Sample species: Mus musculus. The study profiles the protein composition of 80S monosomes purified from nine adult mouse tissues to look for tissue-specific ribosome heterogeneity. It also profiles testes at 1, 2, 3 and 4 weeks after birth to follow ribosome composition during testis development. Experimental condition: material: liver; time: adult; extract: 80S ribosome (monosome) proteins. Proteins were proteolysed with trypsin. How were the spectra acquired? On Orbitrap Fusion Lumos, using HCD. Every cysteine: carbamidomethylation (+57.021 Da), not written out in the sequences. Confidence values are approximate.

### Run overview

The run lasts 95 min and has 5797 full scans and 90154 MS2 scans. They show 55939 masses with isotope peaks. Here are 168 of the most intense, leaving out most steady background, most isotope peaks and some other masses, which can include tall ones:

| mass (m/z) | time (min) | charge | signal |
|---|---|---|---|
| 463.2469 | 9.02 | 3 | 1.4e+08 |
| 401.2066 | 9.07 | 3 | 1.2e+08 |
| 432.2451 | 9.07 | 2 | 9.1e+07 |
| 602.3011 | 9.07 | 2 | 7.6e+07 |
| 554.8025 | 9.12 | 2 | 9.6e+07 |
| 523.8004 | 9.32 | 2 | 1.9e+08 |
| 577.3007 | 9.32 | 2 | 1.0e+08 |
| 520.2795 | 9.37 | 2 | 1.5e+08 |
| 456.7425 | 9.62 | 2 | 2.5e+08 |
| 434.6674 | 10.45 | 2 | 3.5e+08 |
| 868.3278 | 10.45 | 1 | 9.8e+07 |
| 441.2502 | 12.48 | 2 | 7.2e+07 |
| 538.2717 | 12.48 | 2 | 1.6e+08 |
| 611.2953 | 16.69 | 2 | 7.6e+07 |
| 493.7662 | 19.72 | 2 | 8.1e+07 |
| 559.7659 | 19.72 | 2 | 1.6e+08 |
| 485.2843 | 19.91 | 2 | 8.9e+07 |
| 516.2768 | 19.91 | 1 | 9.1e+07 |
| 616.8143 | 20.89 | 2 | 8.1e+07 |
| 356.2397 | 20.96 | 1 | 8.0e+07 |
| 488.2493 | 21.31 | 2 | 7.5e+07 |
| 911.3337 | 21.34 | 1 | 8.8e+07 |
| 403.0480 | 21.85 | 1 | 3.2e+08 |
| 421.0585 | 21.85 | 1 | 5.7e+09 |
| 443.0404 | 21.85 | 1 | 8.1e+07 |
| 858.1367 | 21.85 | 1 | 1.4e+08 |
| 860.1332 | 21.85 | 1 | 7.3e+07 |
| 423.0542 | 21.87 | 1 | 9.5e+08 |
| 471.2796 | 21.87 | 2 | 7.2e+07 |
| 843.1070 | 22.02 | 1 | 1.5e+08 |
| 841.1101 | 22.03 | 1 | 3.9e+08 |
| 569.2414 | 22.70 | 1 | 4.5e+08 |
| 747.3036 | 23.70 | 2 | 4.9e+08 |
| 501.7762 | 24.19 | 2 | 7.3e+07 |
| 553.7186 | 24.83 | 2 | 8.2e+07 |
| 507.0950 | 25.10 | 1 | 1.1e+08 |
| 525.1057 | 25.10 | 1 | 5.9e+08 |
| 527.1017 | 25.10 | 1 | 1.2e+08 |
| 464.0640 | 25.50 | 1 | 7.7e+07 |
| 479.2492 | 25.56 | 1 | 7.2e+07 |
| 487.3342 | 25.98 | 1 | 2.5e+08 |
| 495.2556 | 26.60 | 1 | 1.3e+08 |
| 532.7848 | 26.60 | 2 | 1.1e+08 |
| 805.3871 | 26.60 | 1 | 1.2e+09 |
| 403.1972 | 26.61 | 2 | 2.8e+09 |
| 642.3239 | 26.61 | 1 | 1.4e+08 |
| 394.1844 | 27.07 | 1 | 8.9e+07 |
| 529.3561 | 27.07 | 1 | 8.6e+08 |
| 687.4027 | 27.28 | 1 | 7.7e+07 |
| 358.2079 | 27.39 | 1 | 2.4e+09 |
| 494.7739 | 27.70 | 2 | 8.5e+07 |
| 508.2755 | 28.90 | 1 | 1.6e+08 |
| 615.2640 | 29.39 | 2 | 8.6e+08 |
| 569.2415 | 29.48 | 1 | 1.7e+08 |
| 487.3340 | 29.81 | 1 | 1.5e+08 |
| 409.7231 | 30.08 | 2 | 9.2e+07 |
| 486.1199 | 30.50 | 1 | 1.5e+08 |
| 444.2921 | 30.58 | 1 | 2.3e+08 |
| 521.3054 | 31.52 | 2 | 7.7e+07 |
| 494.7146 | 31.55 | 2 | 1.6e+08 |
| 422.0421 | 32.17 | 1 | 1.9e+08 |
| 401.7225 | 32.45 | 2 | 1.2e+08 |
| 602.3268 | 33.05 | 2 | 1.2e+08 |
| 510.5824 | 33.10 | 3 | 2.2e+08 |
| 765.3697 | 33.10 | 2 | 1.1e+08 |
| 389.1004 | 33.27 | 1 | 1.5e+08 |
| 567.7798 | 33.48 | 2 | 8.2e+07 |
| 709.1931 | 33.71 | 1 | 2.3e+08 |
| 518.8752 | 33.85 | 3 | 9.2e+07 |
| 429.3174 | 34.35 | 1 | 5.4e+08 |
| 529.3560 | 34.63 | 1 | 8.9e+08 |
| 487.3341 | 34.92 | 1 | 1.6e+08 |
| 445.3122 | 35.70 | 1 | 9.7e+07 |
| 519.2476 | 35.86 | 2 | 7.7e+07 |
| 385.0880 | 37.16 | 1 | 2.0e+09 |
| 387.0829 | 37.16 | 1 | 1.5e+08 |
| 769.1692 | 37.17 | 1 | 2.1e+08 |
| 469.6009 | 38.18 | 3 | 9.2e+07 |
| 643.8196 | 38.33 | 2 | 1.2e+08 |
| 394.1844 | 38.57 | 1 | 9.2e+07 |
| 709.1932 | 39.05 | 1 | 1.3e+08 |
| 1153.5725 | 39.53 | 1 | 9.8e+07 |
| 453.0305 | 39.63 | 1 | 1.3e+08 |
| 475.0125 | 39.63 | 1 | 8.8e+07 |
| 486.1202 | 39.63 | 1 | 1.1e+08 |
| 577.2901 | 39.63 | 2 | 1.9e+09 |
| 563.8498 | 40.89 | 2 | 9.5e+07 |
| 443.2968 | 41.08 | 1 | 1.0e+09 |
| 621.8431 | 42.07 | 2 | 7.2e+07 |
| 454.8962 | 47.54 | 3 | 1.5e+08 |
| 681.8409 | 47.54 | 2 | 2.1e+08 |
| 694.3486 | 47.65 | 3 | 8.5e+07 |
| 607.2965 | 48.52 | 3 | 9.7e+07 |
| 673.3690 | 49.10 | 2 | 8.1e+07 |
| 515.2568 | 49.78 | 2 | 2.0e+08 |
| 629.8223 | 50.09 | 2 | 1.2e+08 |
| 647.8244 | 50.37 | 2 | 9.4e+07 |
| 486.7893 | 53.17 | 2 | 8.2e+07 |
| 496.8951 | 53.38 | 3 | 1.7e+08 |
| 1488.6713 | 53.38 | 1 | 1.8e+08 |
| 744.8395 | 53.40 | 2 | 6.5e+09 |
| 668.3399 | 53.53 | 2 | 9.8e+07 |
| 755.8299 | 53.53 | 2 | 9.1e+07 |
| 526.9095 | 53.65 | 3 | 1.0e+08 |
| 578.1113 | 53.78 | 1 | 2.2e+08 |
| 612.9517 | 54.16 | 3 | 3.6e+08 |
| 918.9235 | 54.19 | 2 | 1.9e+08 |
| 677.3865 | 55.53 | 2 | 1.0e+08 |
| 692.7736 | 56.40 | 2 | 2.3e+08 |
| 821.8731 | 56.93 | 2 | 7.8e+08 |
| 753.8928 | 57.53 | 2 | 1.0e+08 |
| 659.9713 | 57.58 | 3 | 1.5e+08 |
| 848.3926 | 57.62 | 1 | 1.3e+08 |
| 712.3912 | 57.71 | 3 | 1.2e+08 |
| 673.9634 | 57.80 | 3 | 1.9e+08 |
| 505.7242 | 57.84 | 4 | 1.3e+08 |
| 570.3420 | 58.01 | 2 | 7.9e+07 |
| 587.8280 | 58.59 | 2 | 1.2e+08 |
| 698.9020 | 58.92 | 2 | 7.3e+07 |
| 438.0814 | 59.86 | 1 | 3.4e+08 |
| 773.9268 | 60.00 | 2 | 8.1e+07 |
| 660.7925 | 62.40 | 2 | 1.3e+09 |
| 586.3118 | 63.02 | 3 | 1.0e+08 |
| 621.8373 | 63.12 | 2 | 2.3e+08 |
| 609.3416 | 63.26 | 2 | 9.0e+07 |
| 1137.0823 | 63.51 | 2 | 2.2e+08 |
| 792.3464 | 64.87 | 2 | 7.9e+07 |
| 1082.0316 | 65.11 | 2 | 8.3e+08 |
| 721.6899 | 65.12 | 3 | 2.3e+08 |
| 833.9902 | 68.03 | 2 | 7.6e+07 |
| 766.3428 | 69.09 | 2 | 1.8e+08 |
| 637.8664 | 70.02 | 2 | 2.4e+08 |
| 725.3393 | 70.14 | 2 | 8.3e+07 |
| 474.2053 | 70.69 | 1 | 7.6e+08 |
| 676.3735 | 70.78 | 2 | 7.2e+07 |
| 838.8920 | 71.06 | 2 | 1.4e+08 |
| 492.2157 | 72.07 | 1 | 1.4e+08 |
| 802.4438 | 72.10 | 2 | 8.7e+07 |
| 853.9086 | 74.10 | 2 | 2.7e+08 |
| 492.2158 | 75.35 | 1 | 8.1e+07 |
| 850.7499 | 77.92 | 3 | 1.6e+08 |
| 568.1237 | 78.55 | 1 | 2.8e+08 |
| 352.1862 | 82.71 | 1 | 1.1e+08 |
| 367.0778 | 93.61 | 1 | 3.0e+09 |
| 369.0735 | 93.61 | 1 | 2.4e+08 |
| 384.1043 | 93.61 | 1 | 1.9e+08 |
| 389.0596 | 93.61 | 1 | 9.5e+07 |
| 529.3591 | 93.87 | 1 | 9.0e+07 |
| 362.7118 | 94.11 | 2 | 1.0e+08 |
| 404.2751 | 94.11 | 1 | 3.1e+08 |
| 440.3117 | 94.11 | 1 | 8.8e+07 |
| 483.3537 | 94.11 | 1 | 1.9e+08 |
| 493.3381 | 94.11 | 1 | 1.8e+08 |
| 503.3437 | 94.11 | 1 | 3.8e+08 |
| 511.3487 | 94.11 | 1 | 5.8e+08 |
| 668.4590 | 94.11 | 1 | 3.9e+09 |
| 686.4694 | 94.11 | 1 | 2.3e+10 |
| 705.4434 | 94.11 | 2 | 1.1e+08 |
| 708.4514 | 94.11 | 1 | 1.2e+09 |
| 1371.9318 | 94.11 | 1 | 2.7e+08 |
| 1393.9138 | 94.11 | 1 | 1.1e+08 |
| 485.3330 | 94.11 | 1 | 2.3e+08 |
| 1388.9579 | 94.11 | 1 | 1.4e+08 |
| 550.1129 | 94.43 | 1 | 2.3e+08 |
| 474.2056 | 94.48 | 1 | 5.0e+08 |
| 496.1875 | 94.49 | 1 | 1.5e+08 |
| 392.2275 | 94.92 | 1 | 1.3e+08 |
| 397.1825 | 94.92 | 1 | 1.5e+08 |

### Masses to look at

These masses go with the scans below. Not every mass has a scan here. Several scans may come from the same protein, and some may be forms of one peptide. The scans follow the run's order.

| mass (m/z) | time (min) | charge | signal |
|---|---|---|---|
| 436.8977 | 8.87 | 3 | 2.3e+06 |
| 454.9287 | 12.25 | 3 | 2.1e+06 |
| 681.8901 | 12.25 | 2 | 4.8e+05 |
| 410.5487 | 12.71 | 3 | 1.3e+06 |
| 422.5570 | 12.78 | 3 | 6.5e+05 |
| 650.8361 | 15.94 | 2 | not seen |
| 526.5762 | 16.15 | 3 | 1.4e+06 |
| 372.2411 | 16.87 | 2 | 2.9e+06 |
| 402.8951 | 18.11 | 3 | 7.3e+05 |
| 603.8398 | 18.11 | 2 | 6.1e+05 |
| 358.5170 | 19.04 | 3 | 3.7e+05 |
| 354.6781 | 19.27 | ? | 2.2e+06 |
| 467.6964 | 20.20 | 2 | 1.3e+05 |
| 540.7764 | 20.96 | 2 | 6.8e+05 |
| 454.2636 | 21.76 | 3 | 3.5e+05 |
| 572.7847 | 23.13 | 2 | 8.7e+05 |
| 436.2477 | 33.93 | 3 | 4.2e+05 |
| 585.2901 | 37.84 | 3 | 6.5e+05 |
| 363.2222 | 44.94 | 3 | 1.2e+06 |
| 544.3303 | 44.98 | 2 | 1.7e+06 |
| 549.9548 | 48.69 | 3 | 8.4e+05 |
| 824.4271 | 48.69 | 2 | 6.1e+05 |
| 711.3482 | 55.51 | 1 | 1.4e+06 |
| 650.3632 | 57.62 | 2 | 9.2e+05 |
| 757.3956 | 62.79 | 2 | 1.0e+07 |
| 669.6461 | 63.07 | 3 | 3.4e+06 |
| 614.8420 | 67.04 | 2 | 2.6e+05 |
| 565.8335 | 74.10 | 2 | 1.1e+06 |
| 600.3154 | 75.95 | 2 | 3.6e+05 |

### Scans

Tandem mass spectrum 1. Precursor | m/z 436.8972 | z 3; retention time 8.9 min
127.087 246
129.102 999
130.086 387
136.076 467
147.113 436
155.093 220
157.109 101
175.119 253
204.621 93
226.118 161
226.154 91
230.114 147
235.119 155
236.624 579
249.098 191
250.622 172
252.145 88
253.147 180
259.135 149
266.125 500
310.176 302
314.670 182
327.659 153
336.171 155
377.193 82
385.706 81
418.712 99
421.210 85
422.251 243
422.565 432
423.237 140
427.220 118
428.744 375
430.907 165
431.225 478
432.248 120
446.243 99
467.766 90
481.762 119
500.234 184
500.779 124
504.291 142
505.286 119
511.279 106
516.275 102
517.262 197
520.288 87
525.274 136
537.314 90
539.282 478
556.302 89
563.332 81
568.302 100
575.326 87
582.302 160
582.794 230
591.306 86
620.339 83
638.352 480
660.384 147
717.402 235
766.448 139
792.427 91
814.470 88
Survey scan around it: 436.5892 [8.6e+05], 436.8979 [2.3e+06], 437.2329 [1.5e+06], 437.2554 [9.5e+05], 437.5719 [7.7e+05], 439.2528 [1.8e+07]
Peak annotations:
147.11	y1 +K
310.18	y2 +Y
539.28	y4 +TQ
638.35	y5 +V
266.13	b2 +HQ
500.23	b4 +PH
250.62	b4^2+
336.17	b5^2+ +K(+43.01)
385.71	b6^2+ +V
129.10	y1-H2O
130.09	y1-NH3
421.21	y3-NH3
620.34	y5-H2O
792.43	y6-NH3
249.10	b2-NH3
327.66	b5-NH3^2+
377.19	b6-NH3^2+
427.22	b7-H2O^2+
431.23	precursor-NH3^3+
505.29	int PHK(+43.01)V
136.08	immonium Y
Candidates, best first:
* HQPHK(+43.01)VTQYK (0.90)

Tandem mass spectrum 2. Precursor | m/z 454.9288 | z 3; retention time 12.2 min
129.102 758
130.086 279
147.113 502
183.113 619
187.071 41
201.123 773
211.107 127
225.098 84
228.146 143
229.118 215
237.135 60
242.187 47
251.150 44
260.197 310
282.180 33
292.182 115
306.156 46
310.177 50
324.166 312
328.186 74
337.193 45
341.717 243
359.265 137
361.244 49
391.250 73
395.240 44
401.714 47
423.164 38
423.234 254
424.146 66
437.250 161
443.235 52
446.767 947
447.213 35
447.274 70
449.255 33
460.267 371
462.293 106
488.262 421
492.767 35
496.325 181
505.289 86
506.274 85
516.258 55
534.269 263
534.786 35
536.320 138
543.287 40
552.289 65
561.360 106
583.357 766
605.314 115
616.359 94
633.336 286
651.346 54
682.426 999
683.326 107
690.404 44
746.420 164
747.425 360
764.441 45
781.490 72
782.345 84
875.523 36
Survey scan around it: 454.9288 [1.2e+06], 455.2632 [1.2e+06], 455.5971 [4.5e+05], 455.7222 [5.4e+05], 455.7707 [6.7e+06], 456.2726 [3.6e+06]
Peak annotations:
147.11	y1 +K
260.20	y2 +L
361.24	y3 +T
462.29	y4 +T
561.36	y5 +V
690.40	y6 +E
747.43	y7 +G
875.52	y8 +K
228.15	b2 +RA
488.26	b4 +PY
616.36	b5 +K
337.19	b6^2+ +G
401.71	b7^2+ +E
129.10	y1-H2O
130.09	y1-NH3
242.19	y2-H2O
328.19	b6-H2O^2+
492.77	b9-H2O^2+
543.29	b10-H2O^2+
460.27	a4
449.26	precursor-NH3^3+
Candidates, best first:
* RAPYKGEVTTLK (0.99)
Probable second peptide in the scan: EVVSHVIK (2+, m/z 455.77): b2 229.12, y3 359.27, y4 496.33, y5 583.36, b6 651.35, y6 682.43, y7 781.49

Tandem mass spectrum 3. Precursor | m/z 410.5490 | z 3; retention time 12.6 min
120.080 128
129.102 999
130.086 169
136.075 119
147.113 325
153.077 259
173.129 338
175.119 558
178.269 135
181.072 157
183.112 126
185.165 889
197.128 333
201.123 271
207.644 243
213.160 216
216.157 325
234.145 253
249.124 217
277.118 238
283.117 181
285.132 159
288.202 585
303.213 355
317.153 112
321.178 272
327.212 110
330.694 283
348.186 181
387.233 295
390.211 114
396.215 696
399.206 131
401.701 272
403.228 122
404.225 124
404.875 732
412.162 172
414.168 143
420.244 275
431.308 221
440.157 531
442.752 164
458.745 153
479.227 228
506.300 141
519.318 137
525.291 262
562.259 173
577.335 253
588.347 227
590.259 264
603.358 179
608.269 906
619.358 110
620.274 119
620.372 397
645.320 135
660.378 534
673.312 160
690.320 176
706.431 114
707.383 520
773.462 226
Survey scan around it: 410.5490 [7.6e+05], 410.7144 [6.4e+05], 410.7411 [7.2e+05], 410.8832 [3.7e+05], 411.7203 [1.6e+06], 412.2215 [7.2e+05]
Peak annotations:
175.12	y1 +R
303.21	y2 +K
431.31	y3 +K
216.16	y3^2+
603.36	y5 +GD
660.38	y6 +G
330.69	y6^2+
773.46	y7 +L
387.23	y7^2+
525.29	y9^2+ +FE
181.07	b1 +(+43.01)-H
207.64	y3-NH3^2+
442.75	y8-H2O^2+
153.08	a1
404.88	precursor-NH3^3+
120.08	immonium F
Candidates, best first:
* (+43.01)-HFELGGDKKR (0.90)

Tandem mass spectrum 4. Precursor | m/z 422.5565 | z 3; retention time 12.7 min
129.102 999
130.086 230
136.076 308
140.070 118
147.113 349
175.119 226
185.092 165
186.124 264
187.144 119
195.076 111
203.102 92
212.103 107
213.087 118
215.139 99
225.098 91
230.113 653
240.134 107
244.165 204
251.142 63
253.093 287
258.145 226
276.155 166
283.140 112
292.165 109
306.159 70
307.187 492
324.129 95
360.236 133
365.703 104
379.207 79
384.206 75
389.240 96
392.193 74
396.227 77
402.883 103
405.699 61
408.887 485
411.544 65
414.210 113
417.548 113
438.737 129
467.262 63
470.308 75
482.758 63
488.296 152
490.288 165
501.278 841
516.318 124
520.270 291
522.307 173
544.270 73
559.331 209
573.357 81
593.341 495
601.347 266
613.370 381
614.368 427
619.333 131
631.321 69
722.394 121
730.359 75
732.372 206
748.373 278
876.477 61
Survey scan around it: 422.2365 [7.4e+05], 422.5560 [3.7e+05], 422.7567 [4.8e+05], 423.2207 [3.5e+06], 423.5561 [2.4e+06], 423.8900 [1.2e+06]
Peak annotations: no ion series assigned
Candidates, best first: no peptide assigned

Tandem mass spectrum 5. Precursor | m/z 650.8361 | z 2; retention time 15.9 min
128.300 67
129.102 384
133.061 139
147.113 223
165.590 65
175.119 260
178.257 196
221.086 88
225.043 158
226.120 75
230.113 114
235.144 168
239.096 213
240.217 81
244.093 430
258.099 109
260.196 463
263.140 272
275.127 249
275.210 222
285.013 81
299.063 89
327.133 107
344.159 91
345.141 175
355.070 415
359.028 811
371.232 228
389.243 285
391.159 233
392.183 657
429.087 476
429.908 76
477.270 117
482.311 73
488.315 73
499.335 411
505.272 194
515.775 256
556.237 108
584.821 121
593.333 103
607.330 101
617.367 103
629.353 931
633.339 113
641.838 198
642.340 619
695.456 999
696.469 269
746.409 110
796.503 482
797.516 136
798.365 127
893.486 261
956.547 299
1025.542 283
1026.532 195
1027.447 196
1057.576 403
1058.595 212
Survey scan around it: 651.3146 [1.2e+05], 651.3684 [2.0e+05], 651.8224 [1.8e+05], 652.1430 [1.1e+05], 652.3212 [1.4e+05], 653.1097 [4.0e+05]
Peak annotations:
175.12	y1 +R
499.34	y4 +PVK
695.46	y6 +PV
796.50	y7 +T
1057.58	y9 +TC
244.09	b2 +DQ
345.14	b3 +T
482.31	y4-NH3
327.13	b3-H2O
641.84	precursor-H2O^2+
Candidates, best first:
* DQTCTPVPVKR (0.99)

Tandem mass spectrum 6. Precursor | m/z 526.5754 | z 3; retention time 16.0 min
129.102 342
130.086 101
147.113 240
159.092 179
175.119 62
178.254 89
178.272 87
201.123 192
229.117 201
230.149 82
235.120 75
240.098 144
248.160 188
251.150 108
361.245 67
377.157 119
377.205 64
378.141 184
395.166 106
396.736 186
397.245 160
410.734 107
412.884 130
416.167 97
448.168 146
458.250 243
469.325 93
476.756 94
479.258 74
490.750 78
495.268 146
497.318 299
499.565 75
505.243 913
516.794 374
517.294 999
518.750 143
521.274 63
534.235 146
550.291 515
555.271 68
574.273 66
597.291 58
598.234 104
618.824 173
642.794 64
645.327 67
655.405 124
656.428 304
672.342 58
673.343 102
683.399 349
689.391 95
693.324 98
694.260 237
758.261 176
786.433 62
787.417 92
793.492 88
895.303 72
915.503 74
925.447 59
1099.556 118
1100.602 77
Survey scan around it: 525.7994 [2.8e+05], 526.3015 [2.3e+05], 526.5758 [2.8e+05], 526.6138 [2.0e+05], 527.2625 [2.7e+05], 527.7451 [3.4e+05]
Peak annotations:
147.11	y1 +K
598.23	y5
758.26	y6 +C
448.17	y7^2+ +H
497.32	b5
683.40	b6 +W
410.73	b7^2+ +H
490.75	b8^2+ +C
642.79	b11^2+ +GSC
129.10	y1-H2O
130.09	y1-NH3
230.15	y2-CH4SO
534.24	y5-CH4SO
416.17	y7-CH4SO^2+
469.33	a5
655.41	a6
505.24	precursor-CH4SO^3+
159.09	immonium W
Candidates, best first:
* RAVGIWHCGSCM(+15.99)K (0.99)

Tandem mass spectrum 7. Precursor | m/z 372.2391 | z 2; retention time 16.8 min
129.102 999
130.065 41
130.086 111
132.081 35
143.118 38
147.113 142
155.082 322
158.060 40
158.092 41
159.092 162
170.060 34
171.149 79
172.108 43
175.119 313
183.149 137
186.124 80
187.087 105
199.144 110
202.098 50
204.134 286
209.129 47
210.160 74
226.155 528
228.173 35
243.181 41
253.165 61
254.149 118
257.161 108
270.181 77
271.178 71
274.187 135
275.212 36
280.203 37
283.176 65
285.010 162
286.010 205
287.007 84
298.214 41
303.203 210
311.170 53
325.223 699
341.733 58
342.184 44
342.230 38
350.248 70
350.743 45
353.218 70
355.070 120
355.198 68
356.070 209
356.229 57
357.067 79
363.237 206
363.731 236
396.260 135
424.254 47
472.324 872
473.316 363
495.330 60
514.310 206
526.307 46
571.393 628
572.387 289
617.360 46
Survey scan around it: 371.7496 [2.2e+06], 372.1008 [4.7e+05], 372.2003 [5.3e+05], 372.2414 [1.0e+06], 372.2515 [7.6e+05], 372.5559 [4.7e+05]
Peak annotations:
147.11	y1 +K
204.13	y2 +G
303.20	y3 +V
473.32	y5 +GI
572.39	y6 +V
172.11	b1 +(+43.01)-K
271.18	b2 +V
129.10	y1-H2O
130.09	y1-NH3
186.12	y2-H2O
253.17	b2-H2O
254.15	b2-NH3
311.17	b3-NH3
424.25	b4-NH3
243.18	a2
363.24	precursor-H2O^2+
363.73	precursor-NH3^2+
270.18	int VGI
Candidates, best first:
* (+43.01)-KVGIVGK (0.80)
* K(+43.01)VGIVGK (0.10)

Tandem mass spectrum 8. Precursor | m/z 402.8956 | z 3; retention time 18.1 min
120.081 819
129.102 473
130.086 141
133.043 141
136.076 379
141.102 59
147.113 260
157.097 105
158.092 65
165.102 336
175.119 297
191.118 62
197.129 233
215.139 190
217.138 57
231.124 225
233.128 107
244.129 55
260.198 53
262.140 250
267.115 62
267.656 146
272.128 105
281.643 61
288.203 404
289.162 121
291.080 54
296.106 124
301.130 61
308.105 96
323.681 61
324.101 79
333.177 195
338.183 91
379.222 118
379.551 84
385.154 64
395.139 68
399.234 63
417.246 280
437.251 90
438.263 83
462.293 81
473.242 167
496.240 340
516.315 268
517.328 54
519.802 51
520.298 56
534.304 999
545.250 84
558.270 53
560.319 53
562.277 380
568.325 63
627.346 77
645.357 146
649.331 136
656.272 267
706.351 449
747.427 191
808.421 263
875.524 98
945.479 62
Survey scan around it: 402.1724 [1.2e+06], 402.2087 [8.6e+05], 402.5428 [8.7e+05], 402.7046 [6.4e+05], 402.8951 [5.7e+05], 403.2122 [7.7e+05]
Relative to scan 2, the neutral mass is about 156.10 Da lighter. Recurring here: that scan's y1, y2, y4, y7 and y8.
Peak annotations:
147.11	y1 +K
260.20	y2 +L
462.29	y4 +TT
747.43	y7 +GEV
875.52	y8 +K
438.26	y8^2+
519.80	y9^2+ +Y
568.33	y10^2+ +P
129.10	y1-H2O
130.09	y1-NH3
141.10	a2
136.08	immonium Y
Candidates, best first:
* APYKGEVTTLK (0.90)
Probable second peptide in the scan: VGDPVYR (2+, m/z 403.21): b2 157.10, y1 175.12, b3 272.13, y2 338.18, y3 437.25, y4 534.30, y5 649.33, y6 706.35

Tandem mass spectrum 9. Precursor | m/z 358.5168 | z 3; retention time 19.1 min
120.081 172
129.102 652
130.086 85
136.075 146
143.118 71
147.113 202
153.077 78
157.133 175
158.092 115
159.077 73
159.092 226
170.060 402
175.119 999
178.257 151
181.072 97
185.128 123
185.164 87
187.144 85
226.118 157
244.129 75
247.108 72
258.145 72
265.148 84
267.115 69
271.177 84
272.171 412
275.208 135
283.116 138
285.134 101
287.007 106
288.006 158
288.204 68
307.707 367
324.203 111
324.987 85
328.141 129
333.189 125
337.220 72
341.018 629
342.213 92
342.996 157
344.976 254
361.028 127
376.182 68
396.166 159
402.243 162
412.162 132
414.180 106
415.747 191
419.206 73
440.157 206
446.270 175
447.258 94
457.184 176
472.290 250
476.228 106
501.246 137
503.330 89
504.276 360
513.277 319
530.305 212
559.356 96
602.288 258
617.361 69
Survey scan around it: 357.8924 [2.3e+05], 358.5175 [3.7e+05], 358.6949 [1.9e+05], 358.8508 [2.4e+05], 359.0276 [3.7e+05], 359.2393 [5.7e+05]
Peak annotations:
147.11	y1 +K
275.21	y2 +K
447.26	y4 +GD
504.28	y5 +G
617.36	y6 +L
181.07	b1 +(+43.01)-H
328.14	b2 +F
457.18	b3 +E
129.10	y1-H2O
130.09	y1-NH3
244.13	y5-NH3^2+
153.08	a1
120.08	immonium F
Candidates, best first:
* (+43.01)-HFELGGDKK (0.40)

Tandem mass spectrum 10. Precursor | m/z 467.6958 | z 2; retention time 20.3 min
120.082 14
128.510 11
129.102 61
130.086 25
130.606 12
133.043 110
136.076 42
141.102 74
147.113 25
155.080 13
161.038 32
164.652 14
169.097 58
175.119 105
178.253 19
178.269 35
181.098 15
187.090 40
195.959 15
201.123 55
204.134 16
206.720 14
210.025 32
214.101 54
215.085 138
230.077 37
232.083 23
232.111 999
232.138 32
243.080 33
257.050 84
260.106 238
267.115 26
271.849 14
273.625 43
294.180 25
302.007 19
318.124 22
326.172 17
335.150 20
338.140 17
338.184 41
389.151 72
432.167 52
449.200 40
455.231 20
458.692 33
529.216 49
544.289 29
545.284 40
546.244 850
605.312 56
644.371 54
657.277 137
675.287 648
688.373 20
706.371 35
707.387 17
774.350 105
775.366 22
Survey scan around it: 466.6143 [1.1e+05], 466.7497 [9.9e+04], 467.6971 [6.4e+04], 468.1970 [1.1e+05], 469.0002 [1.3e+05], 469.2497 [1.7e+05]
Peak annotations:
175.12	y1 +R
335.15	y2 +C
449.20	y3 +N
546.24	y4 +P
273.63	y4^2+
675.29	y5 +E
774.35	y6 +V
260.11	b2 +CV
389.15	b3 +E
318.12	y2-NH3
432.17	y3-NH3
529.22	y4-NH3
657.28	y5-H2O
133.04	a1
232.11	a2
458.69	precursor-H2O^2+
326.17	int VEP
Candidates, best first:
* CVEPNCR (0.99)

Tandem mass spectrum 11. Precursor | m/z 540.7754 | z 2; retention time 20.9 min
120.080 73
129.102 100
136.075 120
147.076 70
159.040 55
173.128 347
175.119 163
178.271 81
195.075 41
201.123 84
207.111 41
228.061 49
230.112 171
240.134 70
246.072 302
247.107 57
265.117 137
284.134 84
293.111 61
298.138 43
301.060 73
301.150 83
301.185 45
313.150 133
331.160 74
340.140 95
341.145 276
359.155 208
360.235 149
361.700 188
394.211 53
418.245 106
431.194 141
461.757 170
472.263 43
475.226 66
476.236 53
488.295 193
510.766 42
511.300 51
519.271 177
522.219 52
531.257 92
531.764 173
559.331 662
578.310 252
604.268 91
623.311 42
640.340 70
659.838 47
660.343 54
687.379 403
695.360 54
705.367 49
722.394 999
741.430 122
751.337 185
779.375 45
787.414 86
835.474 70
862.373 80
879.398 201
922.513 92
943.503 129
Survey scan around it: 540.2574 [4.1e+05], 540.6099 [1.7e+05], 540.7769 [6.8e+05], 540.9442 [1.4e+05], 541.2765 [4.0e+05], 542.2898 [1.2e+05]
Peak annotations:
175.12	y1 +R
360.24	y3 +GK
488.30	y4 +Q
559.33	y5 +A
722.39	y6 +Y
361.70	y6^2+
835.47	y7 +L
418.25	y7^2+
922.51	y8 +S
461.76	y8^2+
159.04	b1 +(+43.01)-D
246.07	b2 +S
359.16	b3 +L
522.22	b4 +Y
705.37	y6-NH3
228.06	b2-H2O
341.15	b3-H2O
331.16	a3
531.76	precursor-H2O^2+
173.13	int SL-CO
201.12	int SL
136.08	immonium Y
Candidates, best first:
* (+43.01)-DSLYAQGKR (0.90)

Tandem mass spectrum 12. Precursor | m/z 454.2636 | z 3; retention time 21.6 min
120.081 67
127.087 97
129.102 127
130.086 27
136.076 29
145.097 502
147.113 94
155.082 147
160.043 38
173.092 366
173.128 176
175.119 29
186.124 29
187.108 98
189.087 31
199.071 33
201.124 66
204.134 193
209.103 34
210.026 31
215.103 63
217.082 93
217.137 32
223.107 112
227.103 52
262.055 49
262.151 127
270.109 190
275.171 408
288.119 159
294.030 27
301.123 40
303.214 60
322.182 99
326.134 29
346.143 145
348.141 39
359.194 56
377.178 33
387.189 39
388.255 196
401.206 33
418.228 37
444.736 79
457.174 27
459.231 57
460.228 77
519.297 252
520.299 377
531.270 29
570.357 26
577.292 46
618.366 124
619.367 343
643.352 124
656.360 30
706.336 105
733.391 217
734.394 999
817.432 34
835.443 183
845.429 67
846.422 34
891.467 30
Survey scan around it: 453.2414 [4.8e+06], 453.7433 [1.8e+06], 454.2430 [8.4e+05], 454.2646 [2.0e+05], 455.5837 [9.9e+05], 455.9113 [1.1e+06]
Peak annotations:
175.12	y1 +R
303.21	y2 +K
643.35	y5 +PQD
322.18	y5^2+
891.47	y7 +TF
570.36	b6
120.08	immonium F
Candidates, best first:
* KAIGVTFPQDKR isolated at M+1 (0.45)

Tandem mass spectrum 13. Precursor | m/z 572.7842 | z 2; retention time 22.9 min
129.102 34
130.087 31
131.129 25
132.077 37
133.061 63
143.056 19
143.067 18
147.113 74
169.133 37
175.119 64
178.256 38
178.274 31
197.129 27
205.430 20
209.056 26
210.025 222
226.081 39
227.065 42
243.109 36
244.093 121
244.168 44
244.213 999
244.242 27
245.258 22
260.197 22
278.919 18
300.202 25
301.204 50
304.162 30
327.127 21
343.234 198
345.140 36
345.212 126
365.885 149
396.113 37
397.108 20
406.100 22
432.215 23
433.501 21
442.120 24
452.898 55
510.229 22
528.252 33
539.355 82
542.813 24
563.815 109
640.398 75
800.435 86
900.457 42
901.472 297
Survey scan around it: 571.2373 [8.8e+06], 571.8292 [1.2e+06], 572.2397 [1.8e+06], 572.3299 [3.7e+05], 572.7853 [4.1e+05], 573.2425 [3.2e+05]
Relative to scan 5, this peptide measures about 156.10 Da lighter. The peaks in common include scan 5's b2 and b3. Moved by the same mass: that scan's y4 to 343.23 (y3 here), y6 to 539.36 (y5 here), y7 to 640.40 (y6 here).
Peak annotations:
147.11	y1 +K
343.23	y3 +PV
539.36	y5 +PV
640.40	y6 +T
800.44	y7 +C
244.09	b2 +DQ
345.14	b3 +T
129.10	y1-H2O
130.09	y1-NH3
226.08	b2-H2O
227.07	b2-NH3
327.13	b3-H2O
Candidates, best first:
* DQTCTPVPVK (0.99)

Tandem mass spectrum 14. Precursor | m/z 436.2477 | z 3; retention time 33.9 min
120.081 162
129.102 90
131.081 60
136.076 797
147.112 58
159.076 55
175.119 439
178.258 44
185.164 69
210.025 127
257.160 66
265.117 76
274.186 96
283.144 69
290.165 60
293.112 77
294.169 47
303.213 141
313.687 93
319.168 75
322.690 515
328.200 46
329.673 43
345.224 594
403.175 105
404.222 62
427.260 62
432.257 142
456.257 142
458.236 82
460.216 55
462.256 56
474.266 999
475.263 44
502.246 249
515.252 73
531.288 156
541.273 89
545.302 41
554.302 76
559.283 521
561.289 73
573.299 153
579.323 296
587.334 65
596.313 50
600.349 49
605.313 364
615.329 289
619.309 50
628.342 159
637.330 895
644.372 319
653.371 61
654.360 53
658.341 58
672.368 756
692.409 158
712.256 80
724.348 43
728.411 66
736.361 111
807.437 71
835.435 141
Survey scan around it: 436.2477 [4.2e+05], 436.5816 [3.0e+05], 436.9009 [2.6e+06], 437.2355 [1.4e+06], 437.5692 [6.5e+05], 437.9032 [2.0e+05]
Peak annotations:
175.12	y1 +R
303.21	y2 +K
432.26	y3 +E
579.32	y4 +F
290.17	y4^2+
692.41	y5 +L
403.18	b3 +MRD
502.25	b4 +V
615.33	b5 +I
728.41	b6 +L
587.33	a5
120.08	immonium F
Candidates, best first:
* MRDVILFEKR (0.99)

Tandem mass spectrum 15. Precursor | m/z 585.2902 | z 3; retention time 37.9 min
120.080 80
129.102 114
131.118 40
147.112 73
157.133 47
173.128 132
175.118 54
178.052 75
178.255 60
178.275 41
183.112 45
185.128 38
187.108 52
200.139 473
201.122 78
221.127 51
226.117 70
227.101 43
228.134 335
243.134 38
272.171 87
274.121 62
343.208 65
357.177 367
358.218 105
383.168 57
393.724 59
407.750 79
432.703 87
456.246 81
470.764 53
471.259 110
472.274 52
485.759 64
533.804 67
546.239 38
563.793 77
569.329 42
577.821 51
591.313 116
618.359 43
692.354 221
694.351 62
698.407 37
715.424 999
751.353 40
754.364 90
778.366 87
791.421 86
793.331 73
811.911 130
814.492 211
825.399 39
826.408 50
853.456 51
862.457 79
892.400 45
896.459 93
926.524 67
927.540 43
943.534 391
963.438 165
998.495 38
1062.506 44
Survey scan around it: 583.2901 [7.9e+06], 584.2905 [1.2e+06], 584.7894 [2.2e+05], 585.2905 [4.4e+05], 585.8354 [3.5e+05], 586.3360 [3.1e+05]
Peak annotations:
147.11	y1 +K
591.31	y6
692.35	y7 +T
791.42	y8 +V
862.46	y9 +A
811.91	y15^2+
793.33	b6
892.40	b7 +V
963.44	b8 +A
1062.51	b9 +V
129.10	y1-H2O
200.14	y2-H2O
201.12	y2-NH3
943.53	y10-H2O
120.08	immonium F
Candidates, best first:
* MDENRFVAVTSTNAAK (0.90)
Probable second peptide in the scan: NIEVPFKPAR (2+, m/z 585.83): y1 175.12, b2 228.13, y3 343.21, b3 357.18, b4 456.25, y6 715.42, y7 814.49

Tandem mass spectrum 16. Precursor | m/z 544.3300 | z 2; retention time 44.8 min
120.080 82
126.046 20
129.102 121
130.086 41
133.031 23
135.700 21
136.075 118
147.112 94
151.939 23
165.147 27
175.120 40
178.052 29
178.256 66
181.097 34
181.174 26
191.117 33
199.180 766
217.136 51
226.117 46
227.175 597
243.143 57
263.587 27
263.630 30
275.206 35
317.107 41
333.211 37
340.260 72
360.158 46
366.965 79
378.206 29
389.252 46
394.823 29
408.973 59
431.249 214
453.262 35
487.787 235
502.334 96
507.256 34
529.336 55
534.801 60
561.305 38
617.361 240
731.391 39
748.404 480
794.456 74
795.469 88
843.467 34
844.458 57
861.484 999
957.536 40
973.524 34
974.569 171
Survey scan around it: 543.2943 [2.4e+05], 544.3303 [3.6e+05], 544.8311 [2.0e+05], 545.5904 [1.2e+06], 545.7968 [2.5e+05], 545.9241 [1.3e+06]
Peak annotations:
147.11	y1 +K
275.21	y2 +K
389.25	y3 +N
502.33	y4 +L
617.36	y5 +D
748.40	y6 +M
861.48	y7 +L
431.25	y7^2+
974.57	y8 +L
487.79	y8^2+
227.18	b2 +IL
340.26	b3 +L
129.10	y1-H2O
130.09	y1-NH3
843.47	y7-H2O
844.46	y7-NH3
957.54	y8-NH3
199.18	a2
243.14	int NK
360.16	int LMD
Candidates, best first:
* ILLMDLNKK (0.99)

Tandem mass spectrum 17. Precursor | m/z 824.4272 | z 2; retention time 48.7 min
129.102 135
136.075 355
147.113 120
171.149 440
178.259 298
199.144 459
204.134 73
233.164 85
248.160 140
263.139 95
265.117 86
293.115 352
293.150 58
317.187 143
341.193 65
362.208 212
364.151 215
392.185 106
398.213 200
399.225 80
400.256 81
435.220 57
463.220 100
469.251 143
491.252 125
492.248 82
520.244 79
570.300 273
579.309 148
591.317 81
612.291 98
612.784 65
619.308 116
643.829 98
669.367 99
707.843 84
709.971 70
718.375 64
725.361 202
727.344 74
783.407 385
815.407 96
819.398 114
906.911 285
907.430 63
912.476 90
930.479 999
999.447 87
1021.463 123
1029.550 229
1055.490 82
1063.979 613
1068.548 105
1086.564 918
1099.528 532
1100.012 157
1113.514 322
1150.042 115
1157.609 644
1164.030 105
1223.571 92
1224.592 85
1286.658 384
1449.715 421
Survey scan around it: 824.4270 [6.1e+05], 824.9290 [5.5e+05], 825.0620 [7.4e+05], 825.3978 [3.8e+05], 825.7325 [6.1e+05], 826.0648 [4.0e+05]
Peak annotations:
147.11	y1 +K
204.13	y2 +G
341.19	y3 +H
398.21	y4 +G
469.25	y5 +A
570.30	y6 +T
669.37	y7 +V
783.41	y8 +N
930.48	y9 +F
1029.55	y10 +V
1086.56	y11 +G
1157.61	y12 +A
579.31	y12^2+
1286.66	y13 +E
643.83	y13^2+
1449.72	y14 +Y
725.36	y14^2+
199.14	b2 +VV
362.21	b3 +Y
491.25	b4 +E
619.31	b6 +AG
718.38	b7 +V
129.10	y1-H2O
912.48	y9-H2O
1068.55	y11-H2O
171.15	a2
591.32	a6
263.14	int VY
265.12	int YE-CO
293.12	int YE
364.15	int YEA
392.19	int VYE
463.22	int VYEA
136.08	immonium Y
Candidates, best first:
* VVYEAGVFNVTAGHGK (0.99)

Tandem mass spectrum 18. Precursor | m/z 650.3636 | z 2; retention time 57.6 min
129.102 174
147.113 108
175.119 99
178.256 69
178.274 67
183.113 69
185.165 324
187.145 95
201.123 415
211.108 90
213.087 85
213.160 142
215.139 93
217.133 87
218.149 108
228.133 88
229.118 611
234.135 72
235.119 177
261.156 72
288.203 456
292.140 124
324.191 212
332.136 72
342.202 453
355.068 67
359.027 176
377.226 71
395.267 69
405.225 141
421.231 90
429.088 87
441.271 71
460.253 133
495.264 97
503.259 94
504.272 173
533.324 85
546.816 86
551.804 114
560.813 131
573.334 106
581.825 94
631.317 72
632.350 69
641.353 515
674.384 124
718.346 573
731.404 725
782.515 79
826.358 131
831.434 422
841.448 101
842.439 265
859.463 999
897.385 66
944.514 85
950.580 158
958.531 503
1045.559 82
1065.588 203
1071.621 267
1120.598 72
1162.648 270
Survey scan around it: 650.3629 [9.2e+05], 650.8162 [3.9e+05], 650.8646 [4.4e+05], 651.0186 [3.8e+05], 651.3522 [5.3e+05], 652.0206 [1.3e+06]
Peak annotations:
175.12	y1 +R
288.20	y2 +L
460.25	y4 +GD
573.33	y5 +I
674.38	y6 +T
731.40	y7 +G
859.46	y8 +Q
958.53	y9 +V
1071.62	y10 +L
229.12	b2 +EV
342.20	b3 +L
441.27	b4 +V
841.45	y8-H2O
842.44	y8-NH3
421.23	y8-H2O^2+
211.11	b2-H2O
324.19	b3-H2O
201.12	a2
185.17	int VL-CO
187.15	int TI-CO
213.16	int VL
215.14	int TI
228.13	int VQ
Candidates, best first:
* EVLVQGTIGDLR (0.99)

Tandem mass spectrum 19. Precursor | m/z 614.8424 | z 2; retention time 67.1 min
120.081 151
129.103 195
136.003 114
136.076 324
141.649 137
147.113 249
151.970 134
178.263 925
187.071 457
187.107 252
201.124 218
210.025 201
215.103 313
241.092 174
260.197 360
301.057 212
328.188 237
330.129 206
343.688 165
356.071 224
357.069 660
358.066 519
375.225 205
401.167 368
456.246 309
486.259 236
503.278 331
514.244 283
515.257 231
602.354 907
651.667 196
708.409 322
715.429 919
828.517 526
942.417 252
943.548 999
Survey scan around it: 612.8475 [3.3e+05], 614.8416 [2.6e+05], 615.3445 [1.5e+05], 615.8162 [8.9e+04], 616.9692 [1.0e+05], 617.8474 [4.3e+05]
Peak annotations:
147.11	y1 +K
260.20	y2 +L
375.23	y3 +D
503.28	y4 +Q
602.35	y5 +V
715.43	y6 +I
828.52	y7 +L
943.55	y8 +D
187.07	b2 +AD
401.17	b4 +VD
514.24	b5 +L
129.10	y1-H2O
486.26	y4-NH3
187.11	int DV-CO
215.10	int DV
328.19	int VDL
330.13	int DVD
456.25	int IVQD
Candidates, best first:
* ADVDLIVQDLK (0.99)

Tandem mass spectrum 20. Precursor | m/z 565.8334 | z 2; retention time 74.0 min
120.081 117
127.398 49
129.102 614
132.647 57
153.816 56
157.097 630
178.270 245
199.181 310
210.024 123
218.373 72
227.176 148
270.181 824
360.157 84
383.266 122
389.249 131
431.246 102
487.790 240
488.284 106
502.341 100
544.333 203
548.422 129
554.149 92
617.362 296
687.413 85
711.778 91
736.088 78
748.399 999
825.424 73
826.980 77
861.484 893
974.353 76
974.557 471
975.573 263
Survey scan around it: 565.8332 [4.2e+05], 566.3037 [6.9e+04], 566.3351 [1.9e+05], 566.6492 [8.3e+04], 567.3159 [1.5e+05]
Compared with scan 16, this peptide measures about 43.01 Da heavier. The peaks in common include scan 16's y3, y4, y5, y6, y7, y7^2+, y8 and y8^2+. Moved by the same mass: that scan's b2 to 270.18, b3 to 383.27.
Peak annotations:
389.25	y3 +NKK
502.34	y4 +L
617.36	y5 +D
748.40	y6 +M
861.48	y7 +L
431.25	y7^2+
974.56	y8 +L
487.79	y8^2+
157.10	b1 +(+43.01)-I
270.18	b2 +L
383.27	b3 +L
129.10	a1
199.18	int LL-CO
227.18	int LL
360.16	int LMD
Candidates, best first:
* (+43.01)-ILLMDLNKK (0.85)

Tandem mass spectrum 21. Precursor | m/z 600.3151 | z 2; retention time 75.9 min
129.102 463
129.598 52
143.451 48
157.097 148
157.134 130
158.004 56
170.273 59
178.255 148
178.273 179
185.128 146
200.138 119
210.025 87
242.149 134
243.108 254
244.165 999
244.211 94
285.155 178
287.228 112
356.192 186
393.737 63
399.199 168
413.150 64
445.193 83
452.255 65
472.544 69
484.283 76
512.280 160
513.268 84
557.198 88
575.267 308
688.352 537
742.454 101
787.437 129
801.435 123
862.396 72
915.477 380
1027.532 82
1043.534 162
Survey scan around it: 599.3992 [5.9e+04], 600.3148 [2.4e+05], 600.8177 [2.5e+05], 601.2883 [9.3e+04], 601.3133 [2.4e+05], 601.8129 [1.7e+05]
Peak annotations:
244.17	y2 +PK
575.27	y5 +SED
688.35	y6 +L
801.44	y7 +I
915.48	y8 +N
1043.53	y9 +Q
157.10	b1 +(+43.01)-I
285.16	b2 +Q
399.20	b3 +N
512.28	b4 +I
513.27	y9-H2O^2+
129.10	a1
243.11	int QN
356.19	int QNI
445.19	int LSED
Candidates, best first:
* (+43.01)-IQNILSEDPK (0.90)

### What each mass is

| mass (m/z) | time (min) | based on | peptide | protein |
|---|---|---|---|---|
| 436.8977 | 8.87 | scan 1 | HQPHK(+43.01)VTQYK | Rpl36a |
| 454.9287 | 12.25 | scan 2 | RAPYKGEVTTLK | Dpys |
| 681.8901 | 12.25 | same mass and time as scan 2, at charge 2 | RAPYKGEVTTLK | Dpys |
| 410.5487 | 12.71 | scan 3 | (+43.01)-HFELGGDKKR | Rpl36a |
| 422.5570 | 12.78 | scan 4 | unlabelled | - |
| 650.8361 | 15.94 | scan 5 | DQTCTPVPVKR | Dpys |
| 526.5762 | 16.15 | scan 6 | RAVGIWHCGSCM(+15.99)K | Rpl37a |
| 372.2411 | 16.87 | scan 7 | (+43.01)-KVGIVGK (site uncertain) | Rpl37a |
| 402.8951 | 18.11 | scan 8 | APYKGEVTTLK | Dpys |
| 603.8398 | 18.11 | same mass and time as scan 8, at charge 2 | APYKGEVTTLK | Dpys |
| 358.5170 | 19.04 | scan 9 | (+43.01)-HFELGGDKK (only a guess) | Rpl36a, if the peptide is right |
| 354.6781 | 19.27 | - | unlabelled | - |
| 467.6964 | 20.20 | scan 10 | CVEPNCR | Rpl36a |
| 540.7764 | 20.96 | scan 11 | (+43.01)-DSLYAQGKR | Rpl36a |
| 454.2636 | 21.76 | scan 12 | KAIGVTFPQDKR isolated at M+1 (only a guess) | Dhdh, if the peptide is right |
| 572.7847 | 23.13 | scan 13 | DQTCTPVPVK | Dpys |
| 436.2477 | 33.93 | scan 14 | MRDVILFEKR | Plg |
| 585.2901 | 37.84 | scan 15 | MDENRFVAVTSTNAAK | Dpys |
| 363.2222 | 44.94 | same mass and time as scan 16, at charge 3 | ILLMDLNKK | Pon1 |
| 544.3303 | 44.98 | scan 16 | ILLMDLNKK | Pon1 |
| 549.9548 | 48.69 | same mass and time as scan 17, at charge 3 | VVYEAGVFNVTAGHGK | Dpys |
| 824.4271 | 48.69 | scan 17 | VVYEAGVFNVTAGHGK | Dpys |
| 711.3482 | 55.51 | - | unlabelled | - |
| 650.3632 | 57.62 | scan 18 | EVLVQGTIGDLR | Dhdh |
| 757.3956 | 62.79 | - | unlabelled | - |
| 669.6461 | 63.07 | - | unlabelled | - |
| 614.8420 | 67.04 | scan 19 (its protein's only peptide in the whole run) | ADVDLIVQDLK | Scly (rests on one peptide) |
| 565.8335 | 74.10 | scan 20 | (+43.01)-ILLMDLNKK | Pon1 |
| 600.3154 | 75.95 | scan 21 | (+43.01)-IQNILSEDPK | Pon1 |

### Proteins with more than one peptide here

- Scans 1, 3, 10 and 11: 4 peptides of Large ribosomal subunit protein eL42 (Rpl36a, P83882). These scans cover residues 18-27, 31-39, 72-78 and 90-99 of its 106 residues. Scan 9 may belong here too.
- Scans 2, 5, 8, 13, 15 and 17: 6 peptides of Dihydropyrimidinase (Dpys, Q9EQF5). These scans cover residues 369-384, 446-461 and 480-501 of its 519 residues.
- Scans 6 and 7: 2 peptides of Large ribosomal subunit protein eL43 (Rpl37a, P61514). These scans cover residues 7-13 and 50-62 of its 92 residues.
- Scans 16, 20 and 21: 2 peptides of Serum paraoxonase/arylesterase 1 (Pon1, P52430). These scans cover residues 85-93 and 307-316 of its 355 residues.